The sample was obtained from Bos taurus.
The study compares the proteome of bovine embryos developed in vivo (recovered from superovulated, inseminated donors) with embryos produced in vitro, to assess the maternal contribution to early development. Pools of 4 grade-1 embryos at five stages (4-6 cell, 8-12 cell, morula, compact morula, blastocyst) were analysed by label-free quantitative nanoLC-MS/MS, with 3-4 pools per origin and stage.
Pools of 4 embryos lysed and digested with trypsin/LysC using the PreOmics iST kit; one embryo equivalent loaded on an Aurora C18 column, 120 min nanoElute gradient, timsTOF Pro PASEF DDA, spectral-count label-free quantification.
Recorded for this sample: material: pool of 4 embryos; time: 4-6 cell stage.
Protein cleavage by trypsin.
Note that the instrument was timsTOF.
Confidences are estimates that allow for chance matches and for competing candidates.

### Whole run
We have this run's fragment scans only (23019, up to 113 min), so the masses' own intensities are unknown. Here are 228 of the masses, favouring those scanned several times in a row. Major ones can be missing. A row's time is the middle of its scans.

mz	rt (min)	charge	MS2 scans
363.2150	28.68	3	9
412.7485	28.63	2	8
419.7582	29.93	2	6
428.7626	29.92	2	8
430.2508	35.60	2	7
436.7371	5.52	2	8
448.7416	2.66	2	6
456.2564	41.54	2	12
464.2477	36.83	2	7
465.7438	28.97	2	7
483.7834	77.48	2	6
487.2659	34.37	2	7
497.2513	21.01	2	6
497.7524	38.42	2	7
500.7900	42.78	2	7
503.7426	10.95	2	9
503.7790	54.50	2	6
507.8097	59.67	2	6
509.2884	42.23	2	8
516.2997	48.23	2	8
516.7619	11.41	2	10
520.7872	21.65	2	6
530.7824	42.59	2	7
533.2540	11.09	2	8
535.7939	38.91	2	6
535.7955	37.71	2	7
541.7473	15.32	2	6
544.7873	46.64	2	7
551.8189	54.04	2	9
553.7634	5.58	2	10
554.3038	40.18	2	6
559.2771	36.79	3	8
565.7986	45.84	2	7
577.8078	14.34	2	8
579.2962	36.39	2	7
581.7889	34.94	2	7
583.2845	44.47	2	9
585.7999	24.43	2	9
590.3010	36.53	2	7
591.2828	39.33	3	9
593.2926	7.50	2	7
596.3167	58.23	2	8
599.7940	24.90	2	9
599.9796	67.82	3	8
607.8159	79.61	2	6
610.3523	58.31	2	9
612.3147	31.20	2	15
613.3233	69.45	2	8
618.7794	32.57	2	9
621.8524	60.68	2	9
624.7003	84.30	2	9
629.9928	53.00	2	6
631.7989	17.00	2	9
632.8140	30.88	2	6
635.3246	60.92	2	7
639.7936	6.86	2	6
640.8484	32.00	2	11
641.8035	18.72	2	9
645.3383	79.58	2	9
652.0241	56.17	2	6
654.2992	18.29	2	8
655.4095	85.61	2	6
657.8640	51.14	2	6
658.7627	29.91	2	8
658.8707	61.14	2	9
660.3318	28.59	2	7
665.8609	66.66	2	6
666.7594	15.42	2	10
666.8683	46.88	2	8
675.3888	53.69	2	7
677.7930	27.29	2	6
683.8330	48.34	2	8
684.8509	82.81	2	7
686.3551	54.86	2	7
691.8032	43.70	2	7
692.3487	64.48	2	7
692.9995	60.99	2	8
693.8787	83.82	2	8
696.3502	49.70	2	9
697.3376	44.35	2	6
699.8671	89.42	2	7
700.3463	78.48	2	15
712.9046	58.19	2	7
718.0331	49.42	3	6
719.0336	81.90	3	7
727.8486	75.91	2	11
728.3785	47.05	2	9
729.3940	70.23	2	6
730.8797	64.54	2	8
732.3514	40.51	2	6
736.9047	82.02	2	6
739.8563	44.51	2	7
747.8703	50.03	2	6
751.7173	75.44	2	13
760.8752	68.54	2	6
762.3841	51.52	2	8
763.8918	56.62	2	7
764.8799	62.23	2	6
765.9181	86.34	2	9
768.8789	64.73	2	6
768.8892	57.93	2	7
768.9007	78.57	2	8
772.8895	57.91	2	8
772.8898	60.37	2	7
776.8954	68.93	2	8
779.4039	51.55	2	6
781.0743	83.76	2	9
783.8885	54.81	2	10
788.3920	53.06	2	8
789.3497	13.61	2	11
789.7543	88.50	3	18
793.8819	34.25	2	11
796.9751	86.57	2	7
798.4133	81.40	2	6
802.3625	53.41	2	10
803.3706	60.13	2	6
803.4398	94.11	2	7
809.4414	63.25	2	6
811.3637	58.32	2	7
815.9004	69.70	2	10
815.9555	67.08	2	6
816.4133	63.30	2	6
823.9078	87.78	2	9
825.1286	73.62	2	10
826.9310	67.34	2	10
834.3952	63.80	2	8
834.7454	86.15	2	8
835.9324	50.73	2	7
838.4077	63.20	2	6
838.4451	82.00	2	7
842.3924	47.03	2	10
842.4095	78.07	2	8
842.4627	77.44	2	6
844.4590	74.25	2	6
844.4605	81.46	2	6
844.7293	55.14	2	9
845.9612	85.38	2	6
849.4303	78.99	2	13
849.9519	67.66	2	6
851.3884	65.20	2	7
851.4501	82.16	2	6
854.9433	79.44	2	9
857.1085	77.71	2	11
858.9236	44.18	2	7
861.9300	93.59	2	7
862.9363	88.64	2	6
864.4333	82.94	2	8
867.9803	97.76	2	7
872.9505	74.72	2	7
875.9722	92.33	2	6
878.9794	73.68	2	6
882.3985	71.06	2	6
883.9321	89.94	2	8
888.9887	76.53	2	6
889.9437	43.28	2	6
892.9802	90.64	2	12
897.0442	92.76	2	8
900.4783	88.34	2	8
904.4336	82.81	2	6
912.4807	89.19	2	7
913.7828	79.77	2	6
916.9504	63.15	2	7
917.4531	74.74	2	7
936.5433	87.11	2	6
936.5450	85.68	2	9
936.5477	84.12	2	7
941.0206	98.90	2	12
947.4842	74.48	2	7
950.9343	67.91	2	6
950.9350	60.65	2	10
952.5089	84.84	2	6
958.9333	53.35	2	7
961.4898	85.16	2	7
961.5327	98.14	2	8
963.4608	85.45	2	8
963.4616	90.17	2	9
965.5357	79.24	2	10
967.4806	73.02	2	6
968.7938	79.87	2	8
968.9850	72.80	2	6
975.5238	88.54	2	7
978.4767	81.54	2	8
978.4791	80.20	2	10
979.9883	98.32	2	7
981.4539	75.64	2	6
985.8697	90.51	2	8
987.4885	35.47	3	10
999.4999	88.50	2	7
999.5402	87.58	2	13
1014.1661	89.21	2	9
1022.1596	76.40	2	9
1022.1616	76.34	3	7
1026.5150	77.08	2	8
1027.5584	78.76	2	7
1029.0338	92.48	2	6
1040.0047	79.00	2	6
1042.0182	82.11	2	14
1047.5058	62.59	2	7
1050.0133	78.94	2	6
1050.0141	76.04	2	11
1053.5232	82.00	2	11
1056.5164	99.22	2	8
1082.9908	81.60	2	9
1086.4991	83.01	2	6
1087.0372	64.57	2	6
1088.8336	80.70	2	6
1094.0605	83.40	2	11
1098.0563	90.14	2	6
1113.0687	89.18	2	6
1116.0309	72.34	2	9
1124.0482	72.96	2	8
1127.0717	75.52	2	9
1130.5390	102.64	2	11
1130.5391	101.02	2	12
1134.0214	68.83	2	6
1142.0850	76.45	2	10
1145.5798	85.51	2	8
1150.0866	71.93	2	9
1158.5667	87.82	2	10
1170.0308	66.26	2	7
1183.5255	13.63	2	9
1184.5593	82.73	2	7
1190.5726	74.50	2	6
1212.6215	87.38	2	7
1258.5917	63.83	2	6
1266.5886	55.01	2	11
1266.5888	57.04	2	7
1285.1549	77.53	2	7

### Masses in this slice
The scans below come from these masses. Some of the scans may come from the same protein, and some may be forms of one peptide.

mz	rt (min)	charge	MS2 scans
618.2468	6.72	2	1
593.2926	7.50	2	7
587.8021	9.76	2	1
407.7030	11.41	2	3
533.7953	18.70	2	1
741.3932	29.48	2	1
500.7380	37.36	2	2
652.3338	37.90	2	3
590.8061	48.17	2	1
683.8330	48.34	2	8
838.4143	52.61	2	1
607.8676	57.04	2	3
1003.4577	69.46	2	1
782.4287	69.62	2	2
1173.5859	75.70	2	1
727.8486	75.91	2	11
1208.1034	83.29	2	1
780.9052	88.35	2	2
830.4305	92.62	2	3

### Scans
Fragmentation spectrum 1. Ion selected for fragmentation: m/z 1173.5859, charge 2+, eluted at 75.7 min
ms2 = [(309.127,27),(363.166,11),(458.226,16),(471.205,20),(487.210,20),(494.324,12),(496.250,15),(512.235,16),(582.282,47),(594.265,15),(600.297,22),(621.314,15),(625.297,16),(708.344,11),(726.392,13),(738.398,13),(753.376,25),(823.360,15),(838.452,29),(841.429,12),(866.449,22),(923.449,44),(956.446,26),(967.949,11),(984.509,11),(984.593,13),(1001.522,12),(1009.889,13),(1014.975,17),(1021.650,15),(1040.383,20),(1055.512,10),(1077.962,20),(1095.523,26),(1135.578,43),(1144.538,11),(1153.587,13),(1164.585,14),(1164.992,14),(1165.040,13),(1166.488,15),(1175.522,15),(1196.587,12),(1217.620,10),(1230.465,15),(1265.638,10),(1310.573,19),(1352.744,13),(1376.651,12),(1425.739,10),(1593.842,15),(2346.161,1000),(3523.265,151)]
Peptide call: GPLLEDGALSQAVTAGASSPEFTK
Match confidence: high
Protein: Family with sequence similarity 98 member A (FAM98A, F1N0S9)
Interpreted peaks:
621.314: y5+
708.344: y6+ +S
923.449: y9+ +GAS
1095.523: y11+ +TA
1265.638: y13+ +AV
1593.842: y16+ +LSQ
753.376: b8+
866.449: b9+ +L
1376.651: y14-NH3+
1135.578: b12-NH3+
1164.585: p-H2O++
2346.161: p+

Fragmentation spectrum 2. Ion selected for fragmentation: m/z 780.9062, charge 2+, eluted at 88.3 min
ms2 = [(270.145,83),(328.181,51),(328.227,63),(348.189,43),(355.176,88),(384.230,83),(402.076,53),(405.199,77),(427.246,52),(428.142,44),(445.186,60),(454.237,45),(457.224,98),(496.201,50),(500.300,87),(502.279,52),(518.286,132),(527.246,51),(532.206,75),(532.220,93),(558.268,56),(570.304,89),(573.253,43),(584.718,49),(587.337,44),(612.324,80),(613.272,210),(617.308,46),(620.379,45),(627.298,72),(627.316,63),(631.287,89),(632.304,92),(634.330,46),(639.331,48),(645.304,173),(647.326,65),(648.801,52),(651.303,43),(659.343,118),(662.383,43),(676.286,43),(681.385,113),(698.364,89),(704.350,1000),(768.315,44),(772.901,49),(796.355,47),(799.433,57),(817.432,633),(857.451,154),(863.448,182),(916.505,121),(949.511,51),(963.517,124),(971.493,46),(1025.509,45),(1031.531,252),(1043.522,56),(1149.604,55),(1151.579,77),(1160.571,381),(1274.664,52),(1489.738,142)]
Peptide call: ISSLEDVLGELTER
Match confidence: very high
Protein: Sad1 and UNC84 domain containing 1 (SUN1, A0AAA9TPL0)
Interpreted peaks:
405.199: y3+ +TER
518.286: y4+ +L
647.326: y5+ +E
704.350: y6+ +G
817.432: y7+ +L
916.505: y8+ +V
1031.531: y9+ +D
1160.571: y10+ +E
645.304: b6+
857.451: b8+ +VL
1043.522: b10+ +GE
799.433: y7-H2O+
270.145: b3-H2O+
627.298: b6-H2O+
1025.509: b10-H2O+
617.308: a6+
328.181: internal DVL
445.186: internal SLED
457.224: internal LEDV

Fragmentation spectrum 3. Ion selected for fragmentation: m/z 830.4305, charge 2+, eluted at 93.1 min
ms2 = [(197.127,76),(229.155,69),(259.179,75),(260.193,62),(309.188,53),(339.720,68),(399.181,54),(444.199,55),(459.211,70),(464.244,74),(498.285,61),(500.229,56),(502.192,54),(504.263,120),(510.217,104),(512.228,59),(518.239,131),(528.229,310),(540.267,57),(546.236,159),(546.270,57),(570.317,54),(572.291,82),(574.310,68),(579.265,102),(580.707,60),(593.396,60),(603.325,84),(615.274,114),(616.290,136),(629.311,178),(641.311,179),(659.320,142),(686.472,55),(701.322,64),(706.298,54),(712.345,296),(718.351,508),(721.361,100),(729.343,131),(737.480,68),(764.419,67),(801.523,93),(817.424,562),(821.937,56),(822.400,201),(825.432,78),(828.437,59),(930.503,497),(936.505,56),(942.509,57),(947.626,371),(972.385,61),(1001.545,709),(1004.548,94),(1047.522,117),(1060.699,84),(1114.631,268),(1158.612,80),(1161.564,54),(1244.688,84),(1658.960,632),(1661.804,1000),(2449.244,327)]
Peptide call: SLTDELALVDVLEDK
Match confidence: very high
Protein: L-lactate dehydrogenase B chain (LDHB, Q5E9B1)
Interpreted peaks:
504.263: y4+
603.325: y5+ +V
718.351: y6+ +D
817.424: y7+ +V
930.503: y8+ +L
1001.545: y9+ +A
1114.631: y10+ +L
546.236: b5+
659.320: b6+ +L
942.509: b9+ +ALV
399.181: b4-H2O+
528.229: b5-H2O+
641.311: b6-H2O+
712.345: b7-H2O+
825.432: b8-H2O+
518.239: a5+

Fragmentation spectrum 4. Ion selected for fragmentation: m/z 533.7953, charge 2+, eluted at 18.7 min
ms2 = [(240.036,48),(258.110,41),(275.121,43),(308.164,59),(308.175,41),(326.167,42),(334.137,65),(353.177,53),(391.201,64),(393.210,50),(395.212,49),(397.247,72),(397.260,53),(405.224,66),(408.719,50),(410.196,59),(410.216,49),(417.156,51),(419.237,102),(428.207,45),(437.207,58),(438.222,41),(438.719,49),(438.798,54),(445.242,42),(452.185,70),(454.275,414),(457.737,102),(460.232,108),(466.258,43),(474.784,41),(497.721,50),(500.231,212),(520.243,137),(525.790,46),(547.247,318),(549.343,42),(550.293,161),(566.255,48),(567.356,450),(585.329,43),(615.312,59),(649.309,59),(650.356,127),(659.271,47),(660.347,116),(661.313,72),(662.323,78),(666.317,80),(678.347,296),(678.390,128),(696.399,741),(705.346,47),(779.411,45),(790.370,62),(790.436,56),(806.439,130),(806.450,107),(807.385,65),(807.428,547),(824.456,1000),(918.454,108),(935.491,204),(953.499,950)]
Peptide call: LEQELGHLK
Match confidence: very high
Protein: Sad1 and UNC84 domain containing 1 (SUN1, A0AAA9TPL0)
Interpreted peaks:
397.247: y3+ +HLK
454.275: y4+ +G
567.356: y5+ +L
696.399: y6+ +E
824.456: y7+ +Q
953.499: y8+ +E
500.231: b4+
807.385: b7+ +LGH
678.390: y6-H2O+
806.450: y7-H2O+
807.428: y7-NH3+
935.491: y8-H2O+
353.177: b3-H2O+
790.370: b7-NH3+
428.207: internal QELG

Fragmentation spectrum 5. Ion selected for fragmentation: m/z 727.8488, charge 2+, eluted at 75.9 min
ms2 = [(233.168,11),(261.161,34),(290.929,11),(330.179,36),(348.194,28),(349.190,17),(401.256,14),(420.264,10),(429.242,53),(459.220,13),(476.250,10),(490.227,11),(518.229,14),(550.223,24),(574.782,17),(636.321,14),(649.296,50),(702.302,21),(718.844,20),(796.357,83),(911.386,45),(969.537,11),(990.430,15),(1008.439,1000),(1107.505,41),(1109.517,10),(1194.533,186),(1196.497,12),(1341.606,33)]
Peptide call: LFSVPDFVGDAC(+57.02)K
Match confidence: very high
Protein: Major vault protein (MVP, Q3SYU9)
Interpreted peaks:
550.223: y5+
649.296: y6+ +V
796.357: y7+ +F
911.386: y8+ +D
1008.439: y9+ +P
1107.505: y10+ +V
1194.533: y11+ +S
1341.606: y12+ +F
261.161: b2+ +LF
348.194: b3+ +S
990.430: y9-H2O+
330.179: b3-H2O+
429.242: b4-H2O+
233.168: a2+
718.844: p-H2O++
459.220: internal VPDF

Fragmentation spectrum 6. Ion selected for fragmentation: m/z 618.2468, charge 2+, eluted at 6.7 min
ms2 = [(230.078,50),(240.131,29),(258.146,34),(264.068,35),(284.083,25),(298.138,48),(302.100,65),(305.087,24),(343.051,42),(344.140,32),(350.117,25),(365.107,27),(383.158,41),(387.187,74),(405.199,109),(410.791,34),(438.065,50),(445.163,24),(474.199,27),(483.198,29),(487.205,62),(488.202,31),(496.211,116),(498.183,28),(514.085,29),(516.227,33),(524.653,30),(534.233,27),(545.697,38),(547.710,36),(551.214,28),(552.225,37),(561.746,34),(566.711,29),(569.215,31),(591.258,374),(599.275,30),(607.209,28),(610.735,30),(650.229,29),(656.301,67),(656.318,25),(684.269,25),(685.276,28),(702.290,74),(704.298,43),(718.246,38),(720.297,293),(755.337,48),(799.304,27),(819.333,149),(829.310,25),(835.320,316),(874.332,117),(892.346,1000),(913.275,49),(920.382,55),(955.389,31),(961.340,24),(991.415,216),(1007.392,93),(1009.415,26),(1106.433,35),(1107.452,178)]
Peptide call: EDVGDEGEEEK
Match confidence: very high
Protein: Cytoplasmic dynein 1 heavy chain 1 (DYNC1H1, E1BDX8)
Interpreted peaks:
405.199: y3+ +EEK
534.233: y4+ +E
591.258: y5+ +G
720.297: y6+ +E
835.320: y7+ +D
892.346: y8+ +G
991.415: y9+ +V
496.211: y9++
1106.433: y10+ +D
344.140: b3+ +EDV
258.146: y2-H2O+
387.187: y3-H2O+
516.227: y4-H2O+
702.290: y6-H2O+
874.332: y8-H2O+
487.205: y9-H2O++
383.158: b4-H2O+
498.183: b5-H2O+

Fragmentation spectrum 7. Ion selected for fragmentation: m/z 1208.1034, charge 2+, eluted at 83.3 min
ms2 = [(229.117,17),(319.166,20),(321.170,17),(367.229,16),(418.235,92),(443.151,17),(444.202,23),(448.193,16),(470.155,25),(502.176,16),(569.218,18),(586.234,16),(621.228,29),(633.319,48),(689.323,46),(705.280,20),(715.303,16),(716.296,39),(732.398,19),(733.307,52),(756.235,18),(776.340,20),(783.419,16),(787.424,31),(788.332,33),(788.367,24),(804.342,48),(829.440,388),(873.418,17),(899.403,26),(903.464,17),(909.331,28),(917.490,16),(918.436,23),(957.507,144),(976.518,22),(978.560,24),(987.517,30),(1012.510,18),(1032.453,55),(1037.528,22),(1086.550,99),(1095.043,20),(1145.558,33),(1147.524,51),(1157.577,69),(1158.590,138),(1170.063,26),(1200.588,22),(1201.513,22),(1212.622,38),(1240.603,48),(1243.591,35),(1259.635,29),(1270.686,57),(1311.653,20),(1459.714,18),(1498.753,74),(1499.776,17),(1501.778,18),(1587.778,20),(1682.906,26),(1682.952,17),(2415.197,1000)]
Peptide call: EVNENFAIDLIAEQPVSQVGSR
Match confidence: very high
Protein: NADH dehydrogenase [ubiquinone] iron-sulfur protein 6, mitochondrial (NDUFS6, P23934)
Interpreted peaks:
319.166: y3+ +GSR
418.235: y4+ +V
633.319: y6+ +SQ
732.398: y7+ +V
829.440: y8+ +P
957.507: y9+ +Q
1086.550: y10+ +E
1157.577: y11+ +A
1270.686: y12+ +I
1498.753: y14+ +DL
1682.906: y16+ +AI
229.117: b2+ +EV
586.234: b5+ +NEN
733.307: b6+ +F
804.342: b7+ +A
1032.453: b9+ +ID
1145.558: b10+ +L
569.218: b5-NH3+
715.303: b6-H2O+
716.296: b6-NH3+
899.403: b8-H2O+
1240.603: b11-H2O+
1311.653: b12-H2O+
2415.197: p+

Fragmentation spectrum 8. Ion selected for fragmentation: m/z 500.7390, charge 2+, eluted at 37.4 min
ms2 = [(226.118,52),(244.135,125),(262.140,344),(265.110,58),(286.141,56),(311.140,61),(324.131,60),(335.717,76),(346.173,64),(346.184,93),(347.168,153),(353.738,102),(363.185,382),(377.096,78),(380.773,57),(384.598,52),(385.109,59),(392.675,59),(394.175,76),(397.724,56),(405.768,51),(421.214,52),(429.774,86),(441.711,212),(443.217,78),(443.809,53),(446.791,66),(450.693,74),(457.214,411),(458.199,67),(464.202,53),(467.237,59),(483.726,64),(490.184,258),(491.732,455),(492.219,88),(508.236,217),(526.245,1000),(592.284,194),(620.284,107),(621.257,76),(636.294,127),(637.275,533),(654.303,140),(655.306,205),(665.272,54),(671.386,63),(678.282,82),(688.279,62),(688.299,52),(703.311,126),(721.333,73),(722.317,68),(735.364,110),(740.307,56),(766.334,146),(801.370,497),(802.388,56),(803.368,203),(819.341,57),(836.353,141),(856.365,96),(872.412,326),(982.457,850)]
Peptide call: MKSQYSEK
Match confidence: moderate
Protein: tRNA (guanosine(18)-2'-O)-methyltransferase TARBP1 (TARBP1, F1N6T6), if the peptide is right
Interpreted peaks:
363.185: y3+ +SEK
526.245: y4+ +Y
654.303: y5+ +Q
347.168: b3+ +MKS
508.236: y4-H2O+
636.294: y5-H2O+
637.275: y5-NH3+
457.214: b4-H2O+
458.199: b4-NH3+
620.284: b5-H2O+
311.140: b5-NH3++
836.353: b7-H2O+
491.732: p-H2O++
492.219: p-NH3++

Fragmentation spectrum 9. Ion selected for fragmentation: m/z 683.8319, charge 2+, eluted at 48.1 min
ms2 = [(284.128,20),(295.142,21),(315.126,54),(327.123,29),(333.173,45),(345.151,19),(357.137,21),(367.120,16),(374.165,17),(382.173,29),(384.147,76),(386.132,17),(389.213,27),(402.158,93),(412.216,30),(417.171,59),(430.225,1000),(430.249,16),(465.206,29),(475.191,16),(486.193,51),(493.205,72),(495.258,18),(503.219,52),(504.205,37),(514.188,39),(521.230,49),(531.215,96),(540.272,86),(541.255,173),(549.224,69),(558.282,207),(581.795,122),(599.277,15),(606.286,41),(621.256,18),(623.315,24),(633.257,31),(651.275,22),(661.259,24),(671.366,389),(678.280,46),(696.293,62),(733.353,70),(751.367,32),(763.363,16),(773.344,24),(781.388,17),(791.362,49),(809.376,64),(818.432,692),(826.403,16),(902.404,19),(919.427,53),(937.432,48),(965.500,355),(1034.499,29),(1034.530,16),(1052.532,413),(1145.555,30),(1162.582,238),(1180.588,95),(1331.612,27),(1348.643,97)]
Peptide call: GEQSFFLQPGEK
Match confidence: very high
Protein: Major vault protein (MVP, Q3SYU9)
Interpreted peaks:
333.173: y3+ +GEK
430.225: y4+ +P
558.282: y5+ +Q
671.366: y6+ +L
818.432: y7+ +F
965.500: y8+ +F
1052.532: y9+ +S
1180.588: y10+ +Q
315.126: b3+ +GEQ
402.158: b4+ +S
549.224: b5+ +F
696.293: b6+ +F
809.376: b7+ +L
937.432: b8+ +Q
412.216: y4-H2O+
540.272: y5-H2O+
541.255: y5-NH3+
1034.530: y9-H2O+
1162.582: y10-H2O+
581.795: y10-H2O++
384.147: b4-H2O+
531.215: b5-H2O+
678.280: b6-H2O+
791.362: b7-H2O+
919.427: b8-H2O+
374.165: a4+
521.230: a5+
295.142: internal FF
382.173: internal SFF
389.213: internal FLQ
495.258: internal SFFL

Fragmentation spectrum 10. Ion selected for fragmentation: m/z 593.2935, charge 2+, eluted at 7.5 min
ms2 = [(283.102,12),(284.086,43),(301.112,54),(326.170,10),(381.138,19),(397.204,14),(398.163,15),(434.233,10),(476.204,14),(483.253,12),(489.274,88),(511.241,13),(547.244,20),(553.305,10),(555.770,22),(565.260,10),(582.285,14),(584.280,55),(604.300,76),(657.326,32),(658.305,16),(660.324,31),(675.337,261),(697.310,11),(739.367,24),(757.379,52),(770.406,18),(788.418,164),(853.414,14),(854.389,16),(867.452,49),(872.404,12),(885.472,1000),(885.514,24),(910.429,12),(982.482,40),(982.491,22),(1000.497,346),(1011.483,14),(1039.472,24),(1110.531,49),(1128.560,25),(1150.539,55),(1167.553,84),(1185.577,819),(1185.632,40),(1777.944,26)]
Peptide call: GQDPLADRGEK
Match confidence: very high
Protein: Major vault protein (MVP, Q3SYU9)
Interpreted peaks:
489.274: y4+
604.300: y5+ +D
675.337: y6+ +A
788.418: y7+ +L
885.472: y8+ +P
1000.497: y9+ +D
1128.560: y10+ +Q
301.112: b3+ +GQD
398.163: b4+ +P
582.285: b6+ +LA
697.310: b7+ +D
853.414: b8+ +R
910.429: b9+ +G
1039.472: b10+ +E
657.326: y6-H2O+
658.305: y6-NH3+
770.406: y7-H2O+
434.233: y8-H2O++
982.491: y9-H2O+
283.102: b3-H2O+
284.086: b3-NH3+
381.138: b4-NH3+
565.260: b6-NH3+
1011.483: a10+
1185.577: p+
326.170: internal DPL
397.204: internal DPLA
553.305: internal PLADR

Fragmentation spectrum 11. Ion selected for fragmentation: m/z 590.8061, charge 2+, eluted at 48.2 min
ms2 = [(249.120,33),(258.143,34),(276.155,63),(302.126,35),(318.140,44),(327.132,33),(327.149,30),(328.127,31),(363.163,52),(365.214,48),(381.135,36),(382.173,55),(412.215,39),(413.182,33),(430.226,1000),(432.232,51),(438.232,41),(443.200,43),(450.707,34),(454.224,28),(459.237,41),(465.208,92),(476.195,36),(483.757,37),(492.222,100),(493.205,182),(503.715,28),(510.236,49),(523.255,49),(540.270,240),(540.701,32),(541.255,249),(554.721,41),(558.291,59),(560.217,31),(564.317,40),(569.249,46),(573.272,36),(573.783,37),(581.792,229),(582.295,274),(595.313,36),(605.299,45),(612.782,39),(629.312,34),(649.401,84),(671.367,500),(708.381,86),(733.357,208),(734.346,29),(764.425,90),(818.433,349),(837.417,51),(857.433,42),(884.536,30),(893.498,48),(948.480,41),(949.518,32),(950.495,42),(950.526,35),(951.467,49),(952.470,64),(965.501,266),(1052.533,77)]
Against scan 9, the neutral mass is about 186.05 Da lighter. Shared peaks include that scan's y4+, y6+, y7+, y8+ and y9+. Moved by the same mass: that scan's b5+ to 363.163 (b3+ here), b6+ to 510.236 (b4+ here).
Peptide call: QSFFLQPGEK
Match confidence: high
Protein: Major vault protein (MVP, Q3SYU9)
Interpreted peaks:
276.155: y2+ +EK
430.226: y4+ +PG
671.367: y6+ +LQ
818.433: y7+ +F
965.501: y8+ +F
1052.533: y9+ +S
363.163: b3+ +QSF
510.236: b4+ +F
258.143: y2-H2O+
412.215: y4-H2O+
540.270: y5-H2O+
541.255: y5-NH3+
948.480: y8-NH3+
492.222: b4-H2O+
493.205: b4-NH3+
605.299: b5-H2O+
733.357: b6-H2O+
734.346: b6-NH3+
581.792: p-H2O++
382.173: internal SFF
582.295: p-H2O++ 13C

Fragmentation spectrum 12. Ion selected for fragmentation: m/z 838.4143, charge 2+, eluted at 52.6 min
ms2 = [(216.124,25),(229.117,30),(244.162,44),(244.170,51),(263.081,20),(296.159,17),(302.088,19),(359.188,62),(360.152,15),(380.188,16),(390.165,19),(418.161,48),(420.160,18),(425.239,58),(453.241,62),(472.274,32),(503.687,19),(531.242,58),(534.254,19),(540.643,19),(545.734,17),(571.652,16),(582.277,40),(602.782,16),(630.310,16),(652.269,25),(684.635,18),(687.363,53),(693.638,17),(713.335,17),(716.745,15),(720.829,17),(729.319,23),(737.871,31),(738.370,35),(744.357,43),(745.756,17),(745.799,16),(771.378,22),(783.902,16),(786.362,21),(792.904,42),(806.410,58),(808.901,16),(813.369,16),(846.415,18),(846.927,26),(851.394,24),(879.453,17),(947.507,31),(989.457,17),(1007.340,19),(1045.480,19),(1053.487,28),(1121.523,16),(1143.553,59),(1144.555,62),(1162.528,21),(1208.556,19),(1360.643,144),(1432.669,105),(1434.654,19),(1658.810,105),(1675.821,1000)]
Peptide call: TTIHEM(+15.99)FLNTLDPK
Match confidence: very high
Protein: Acyl-coenzyme A thioesterase 9, mitochondrial (ACOT9, Q3SWX2)
Interpreted peaks:
244.162: y2+ +PK
359.188: y3+ +D
472.274: y4+ +L
687.363: y6+ +NT
947.507: y8+ +FL
1360.643: y11+ +HEM(+15.99)
453.241: b4+
582.277: b5+ +E
729.319: b6+ +M(+15.99)
989.457: b8+ +FL
602.782: b10++ +NT
1432.669: b12+ +LD
806.410: p-CH4SO++
1675.821: p+
380.188: internal IHE

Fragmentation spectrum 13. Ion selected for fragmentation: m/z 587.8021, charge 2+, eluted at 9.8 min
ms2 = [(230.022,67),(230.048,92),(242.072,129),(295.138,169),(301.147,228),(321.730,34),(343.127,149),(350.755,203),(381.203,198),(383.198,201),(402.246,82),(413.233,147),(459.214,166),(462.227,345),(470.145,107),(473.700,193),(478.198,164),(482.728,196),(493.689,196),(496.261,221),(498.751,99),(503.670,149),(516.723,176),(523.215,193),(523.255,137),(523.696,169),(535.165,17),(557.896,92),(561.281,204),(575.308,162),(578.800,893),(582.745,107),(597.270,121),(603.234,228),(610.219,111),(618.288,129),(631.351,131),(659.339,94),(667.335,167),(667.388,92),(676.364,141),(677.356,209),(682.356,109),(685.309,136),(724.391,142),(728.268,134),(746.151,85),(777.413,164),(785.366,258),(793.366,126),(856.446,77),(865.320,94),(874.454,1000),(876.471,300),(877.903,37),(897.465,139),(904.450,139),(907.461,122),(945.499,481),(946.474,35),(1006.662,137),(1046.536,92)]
Peptide call: QTAPTTLGGSNK
Match confidence: very high
Protein: Microtubule-associated protein 4 (MAP4, P36225)
Interpreted peaks:
462.227: y5+
575.308: y6+ +L
676.364: y7+ +T
777.413: y8+ +T
874.454: y9+ +P
945.499: y10+ +A
1046.536: y11+ +T
301.147: b3+ +QTA
659.339: y7-NH3+
856.446: y9-H2O+
578.800: p-H2O++
413.233: internal PTTL

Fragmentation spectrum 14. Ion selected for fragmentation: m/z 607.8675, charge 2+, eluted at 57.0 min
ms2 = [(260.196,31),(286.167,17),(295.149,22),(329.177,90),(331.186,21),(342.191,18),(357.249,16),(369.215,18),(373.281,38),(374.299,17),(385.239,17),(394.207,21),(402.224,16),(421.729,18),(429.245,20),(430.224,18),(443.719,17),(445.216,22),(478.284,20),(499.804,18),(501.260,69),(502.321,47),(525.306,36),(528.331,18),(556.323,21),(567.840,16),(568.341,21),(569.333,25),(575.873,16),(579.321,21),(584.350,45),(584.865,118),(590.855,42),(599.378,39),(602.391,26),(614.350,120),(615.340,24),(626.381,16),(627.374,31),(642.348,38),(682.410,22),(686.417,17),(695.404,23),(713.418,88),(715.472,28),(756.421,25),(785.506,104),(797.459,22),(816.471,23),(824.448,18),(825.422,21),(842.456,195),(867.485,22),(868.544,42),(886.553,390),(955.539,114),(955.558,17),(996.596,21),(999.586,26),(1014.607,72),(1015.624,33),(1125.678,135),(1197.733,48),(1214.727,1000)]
Peptide call: ALC(+57.02)RLVELLK
Match confidence: very high
Protein: WASH complex subunit 4 (WASHC4, A0A3Q1MJ20)
Interpreted peaks:
260.196: y2+ +LK
373.281: y3+ +L
502.321: y4+ +E
501.260: b4+
614.350: b5+ +L
713.418: b6+ +V
842.456: b7+ +E
421.729: b7++
955.539: b8+ +L
1125.678: y9-H2O+
695.404: b6-H2O+
824.448: b7-H2O+
825.422: b7-NH3+
1214.727: p+
430.224: internal LC(+57.02)R

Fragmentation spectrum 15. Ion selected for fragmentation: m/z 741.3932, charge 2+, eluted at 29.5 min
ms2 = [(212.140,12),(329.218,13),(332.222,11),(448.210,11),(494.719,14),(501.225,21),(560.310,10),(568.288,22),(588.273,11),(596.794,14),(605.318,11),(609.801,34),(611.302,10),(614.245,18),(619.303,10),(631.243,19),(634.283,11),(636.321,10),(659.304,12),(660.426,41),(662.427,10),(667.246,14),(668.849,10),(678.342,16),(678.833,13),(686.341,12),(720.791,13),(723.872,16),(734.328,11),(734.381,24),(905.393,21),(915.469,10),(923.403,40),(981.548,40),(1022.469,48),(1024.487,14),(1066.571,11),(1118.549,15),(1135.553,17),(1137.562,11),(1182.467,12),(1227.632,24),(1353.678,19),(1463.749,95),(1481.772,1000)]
Peptide call: KQDEGTYTVITVK
Match confidence: very high
Protein: Ig-like domain-containing protein (LOC522128, A0A3Q1N5Z4)
Interpreted peaks:
660.426: y6+
981.548: y9+ +GTY
1353.678: y12+ +QDE
501.225: b4+
923.403: b8+
1022.469: b9+ +V
1135.553: b10+ +I
568.288: b10++
329.218: y3-H2O+
905.393: b8-H2O+
609.801: b11-H2O++
1481.772: p+

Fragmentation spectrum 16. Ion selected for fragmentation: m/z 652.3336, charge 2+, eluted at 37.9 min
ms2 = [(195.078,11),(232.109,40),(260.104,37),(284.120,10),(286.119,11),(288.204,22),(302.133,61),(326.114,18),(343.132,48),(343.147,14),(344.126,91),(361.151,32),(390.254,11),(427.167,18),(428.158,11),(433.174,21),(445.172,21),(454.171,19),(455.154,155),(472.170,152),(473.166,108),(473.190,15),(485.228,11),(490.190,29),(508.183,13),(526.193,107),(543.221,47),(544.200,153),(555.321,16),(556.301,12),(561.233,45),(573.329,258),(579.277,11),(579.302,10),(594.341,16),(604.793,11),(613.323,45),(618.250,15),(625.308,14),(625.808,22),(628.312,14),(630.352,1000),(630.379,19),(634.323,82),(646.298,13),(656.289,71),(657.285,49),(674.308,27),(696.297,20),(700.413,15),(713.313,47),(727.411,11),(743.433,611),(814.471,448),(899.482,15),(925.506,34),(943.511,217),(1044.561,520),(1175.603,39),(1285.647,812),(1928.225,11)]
Peptide call: QMTEALGPSTIR
Match confidence: very high
Protein: Major vault protein (MVP, Q3SYU9)
Interpreted peaks:
288.204: y2+ +IR
573.329: y5+ +PST
630.352: y6+ +G
743.433: y7+ +L
814.471: y8+ +A
943.511: y9+ +E
1044.561: y10+ +T
1175.603: y11+ +M
260.104: b2+ +QM
361.151: b3+ +T
490.190: b4+ +E
561.233: b5+ +A
674.308: b6+ +L
555.321: y5-H2O+
556.301: y5-NH3+
613.323: y6-NH3+
925.506: y9-H2O+
579.302: y11-H2O++
344.126: b3-NH3+
473.166: b4-NH3+
543.221: b5-H2O+
544.200: b5-NH3+
657.285: b6-NH3+
713.313: b7-H2O+
232.109: a2+
284.120: internal TEA-H2O
302.133: internal TEA
433.174: internal MTEA

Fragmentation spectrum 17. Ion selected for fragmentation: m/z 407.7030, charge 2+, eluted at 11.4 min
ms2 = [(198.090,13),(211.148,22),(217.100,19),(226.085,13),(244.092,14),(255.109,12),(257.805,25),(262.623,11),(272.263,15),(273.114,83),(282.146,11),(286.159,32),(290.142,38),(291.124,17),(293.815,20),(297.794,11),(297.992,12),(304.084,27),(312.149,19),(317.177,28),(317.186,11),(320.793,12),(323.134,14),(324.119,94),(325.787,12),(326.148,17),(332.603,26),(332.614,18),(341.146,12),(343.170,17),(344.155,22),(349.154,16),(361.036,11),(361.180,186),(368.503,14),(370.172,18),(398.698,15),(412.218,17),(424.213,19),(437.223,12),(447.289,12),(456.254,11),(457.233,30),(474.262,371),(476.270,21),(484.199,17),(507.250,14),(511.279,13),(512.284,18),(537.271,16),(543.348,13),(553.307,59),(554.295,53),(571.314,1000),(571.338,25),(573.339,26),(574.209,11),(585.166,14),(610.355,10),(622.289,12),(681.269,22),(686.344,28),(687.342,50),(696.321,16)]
Peptide call: QDPLADR
Match confidence: very high
Protein: Major vault protein (MVP, Q3SYU9)
Interpreted peaks:
290.142: y2+ +DR
361.180: y3+ +A
474.262: y4+ +L
571.314: y5+ +P
286.159: y5++
686.344: y6+ +D
244.092: b2+ +QD
341.146: b3+ +P
273.114: y2-NH3+
343.170: y3-H2O+
344.155: y3-NH3+
456.254: y4-H2O+
457.233: y4-NH3+
553.307: y5-H2O+
554.295: y5-NH3+
226.085: b2-H2O+
323.134: b3-H2O+
324.119: b3-NH3+
507.250: b5-H2O+
622.289: b6-H2O+
398.698: p-H2O++

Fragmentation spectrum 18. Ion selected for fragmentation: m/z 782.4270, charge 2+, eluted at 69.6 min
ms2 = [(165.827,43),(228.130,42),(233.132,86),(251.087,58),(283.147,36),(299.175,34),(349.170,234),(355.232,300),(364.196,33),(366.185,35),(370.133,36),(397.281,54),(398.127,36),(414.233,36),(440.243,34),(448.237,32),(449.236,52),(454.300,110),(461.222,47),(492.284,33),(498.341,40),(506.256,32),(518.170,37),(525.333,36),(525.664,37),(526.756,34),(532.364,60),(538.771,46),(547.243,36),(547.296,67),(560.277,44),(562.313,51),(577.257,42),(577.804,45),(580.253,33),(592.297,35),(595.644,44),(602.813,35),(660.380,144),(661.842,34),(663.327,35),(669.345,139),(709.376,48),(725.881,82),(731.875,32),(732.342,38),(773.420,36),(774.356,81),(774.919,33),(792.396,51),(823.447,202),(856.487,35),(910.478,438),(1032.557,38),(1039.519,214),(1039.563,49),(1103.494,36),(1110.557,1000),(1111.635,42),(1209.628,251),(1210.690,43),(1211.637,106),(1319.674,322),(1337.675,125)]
Peptide call: ILQVAESYLVVSDK
Match confidence: very high
Protein: Tubulin-specific chaperone D (TBCD, Q28205)
Interpreted peaks:
349.170: y3+ +SDK
448.237: y4+ +V
547.296: y5+ +V
660.380: y6+ +L
823.447: y7+ +Y
910.478: y8+ +S
1039.519: y9+ +E
1110.557: y10+ +A
1209.628: y11+ +V
1337.675: y12+ +Q
669.345: y12++
725.881: y13++ +L
355.232: b3+ +ILQ
454.300: b4+ +V
525.333: b5+ +A
1319.674: y12-H2O+
773.420: p-H2O++
228.130: internal QV

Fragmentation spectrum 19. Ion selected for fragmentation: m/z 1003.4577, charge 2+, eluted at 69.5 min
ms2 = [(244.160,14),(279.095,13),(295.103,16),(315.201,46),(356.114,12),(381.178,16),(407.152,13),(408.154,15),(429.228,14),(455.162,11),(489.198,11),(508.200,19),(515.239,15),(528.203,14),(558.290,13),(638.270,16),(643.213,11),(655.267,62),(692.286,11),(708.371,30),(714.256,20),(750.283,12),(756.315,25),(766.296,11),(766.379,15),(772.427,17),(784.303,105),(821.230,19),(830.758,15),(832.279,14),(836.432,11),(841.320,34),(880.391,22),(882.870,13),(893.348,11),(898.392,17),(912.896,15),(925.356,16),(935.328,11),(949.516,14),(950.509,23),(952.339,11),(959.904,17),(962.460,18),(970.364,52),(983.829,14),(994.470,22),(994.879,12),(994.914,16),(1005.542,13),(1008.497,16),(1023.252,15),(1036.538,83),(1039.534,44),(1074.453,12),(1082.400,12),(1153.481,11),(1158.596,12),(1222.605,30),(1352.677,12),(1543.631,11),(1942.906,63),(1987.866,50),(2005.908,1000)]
Peptide call: FTYDQEGESLQM(+15.99)FVAPK
Match confidence: very high
Protein: Sad1 and UNC84 domain containing 1 (SUN1, A0AAA9TPL0)
Interpreted peaks:
244.160: y2+ +PK
315.201: y3+ +A
708.371: y6+ +M(+15.99)FV
836.432: y7+ +Q
949.516: y8+ +L
1036.538: y9+ +S
1222.605: y11+ +GE
655.267: b5+
784.303: b6+ +E
841.320: b7+ +G
970.364: b8+ +E
772.427: y7-CH4SO+
766.296: b6-H2O+
1153.481: b10-NH3+
756.315: a6+
994.470: p-H2O++
2005.908: p+
407.152: internal YDQ
508.200: internal TYDQ

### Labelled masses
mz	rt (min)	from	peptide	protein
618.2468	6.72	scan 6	EDVGDEGEEEK	DYNC1H1
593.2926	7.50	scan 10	GQDPLADRGEK	MVP
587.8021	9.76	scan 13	QTAPTTLGGSNK	MAP4
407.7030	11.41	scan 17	QDPLADR	MVP
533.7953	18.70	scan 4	LEQELGHLK	SUN1
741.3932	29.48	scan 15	KQDEGTYTVITVK	Ig-like domain-containing protein (A0A3Q1N5Z4)
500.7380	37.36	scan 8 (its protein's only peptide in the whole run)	MKSQYSEK (uncertain)	TARBP1, if the peptide is right (rests on one peptide)
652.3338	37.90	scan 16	QMTEALGPSTIR	MVP
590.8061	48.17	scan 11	QSFFLQPGEK	MVP
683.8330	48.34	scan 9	GEQSFFLQPGEK	MVP
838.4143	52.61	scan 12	TTIHEM(+15.99)FLNTLDPK	ACOT9
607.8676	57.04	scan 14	ALC(+57.02)RLVELLK	WASHC4
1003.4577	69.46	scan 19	FTYDQEGESLQM(+15.99)FVAPK	SUN1
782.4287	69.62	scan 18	ILQVAESYLVVSDK	TBCD
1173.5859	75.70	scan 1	GPLLEDGALSQAVTAGASSPEFTK	FAM98A
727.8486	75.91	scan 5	LFSVPDFVGDAC(+57.02)K	MVP
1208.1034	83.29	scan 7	EVNENFAIDLIAEQPVSQVGSR	NDUFS6
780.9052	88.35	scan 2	ISSLEDVLGELTER	SUN1
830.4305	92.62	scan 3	SLTDELALVDVLEDK	LDHB

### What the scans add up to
- Scans 2, 4 and 19: 3 peptides of Sad1 and UNC84 domain containing 1 (SUN1, A0AAA9TPL0). These scans cover residues 549-562, 594-602 and 848-864 of its 900 residues.
- Scans 5, 9, 10, 11, 16 and 17: 6 peptides of Major vault protein (MVP, Q3SYU9). These scans cover residues 304-315, 430-440, 561-573 and 797-808 of its 890 residues.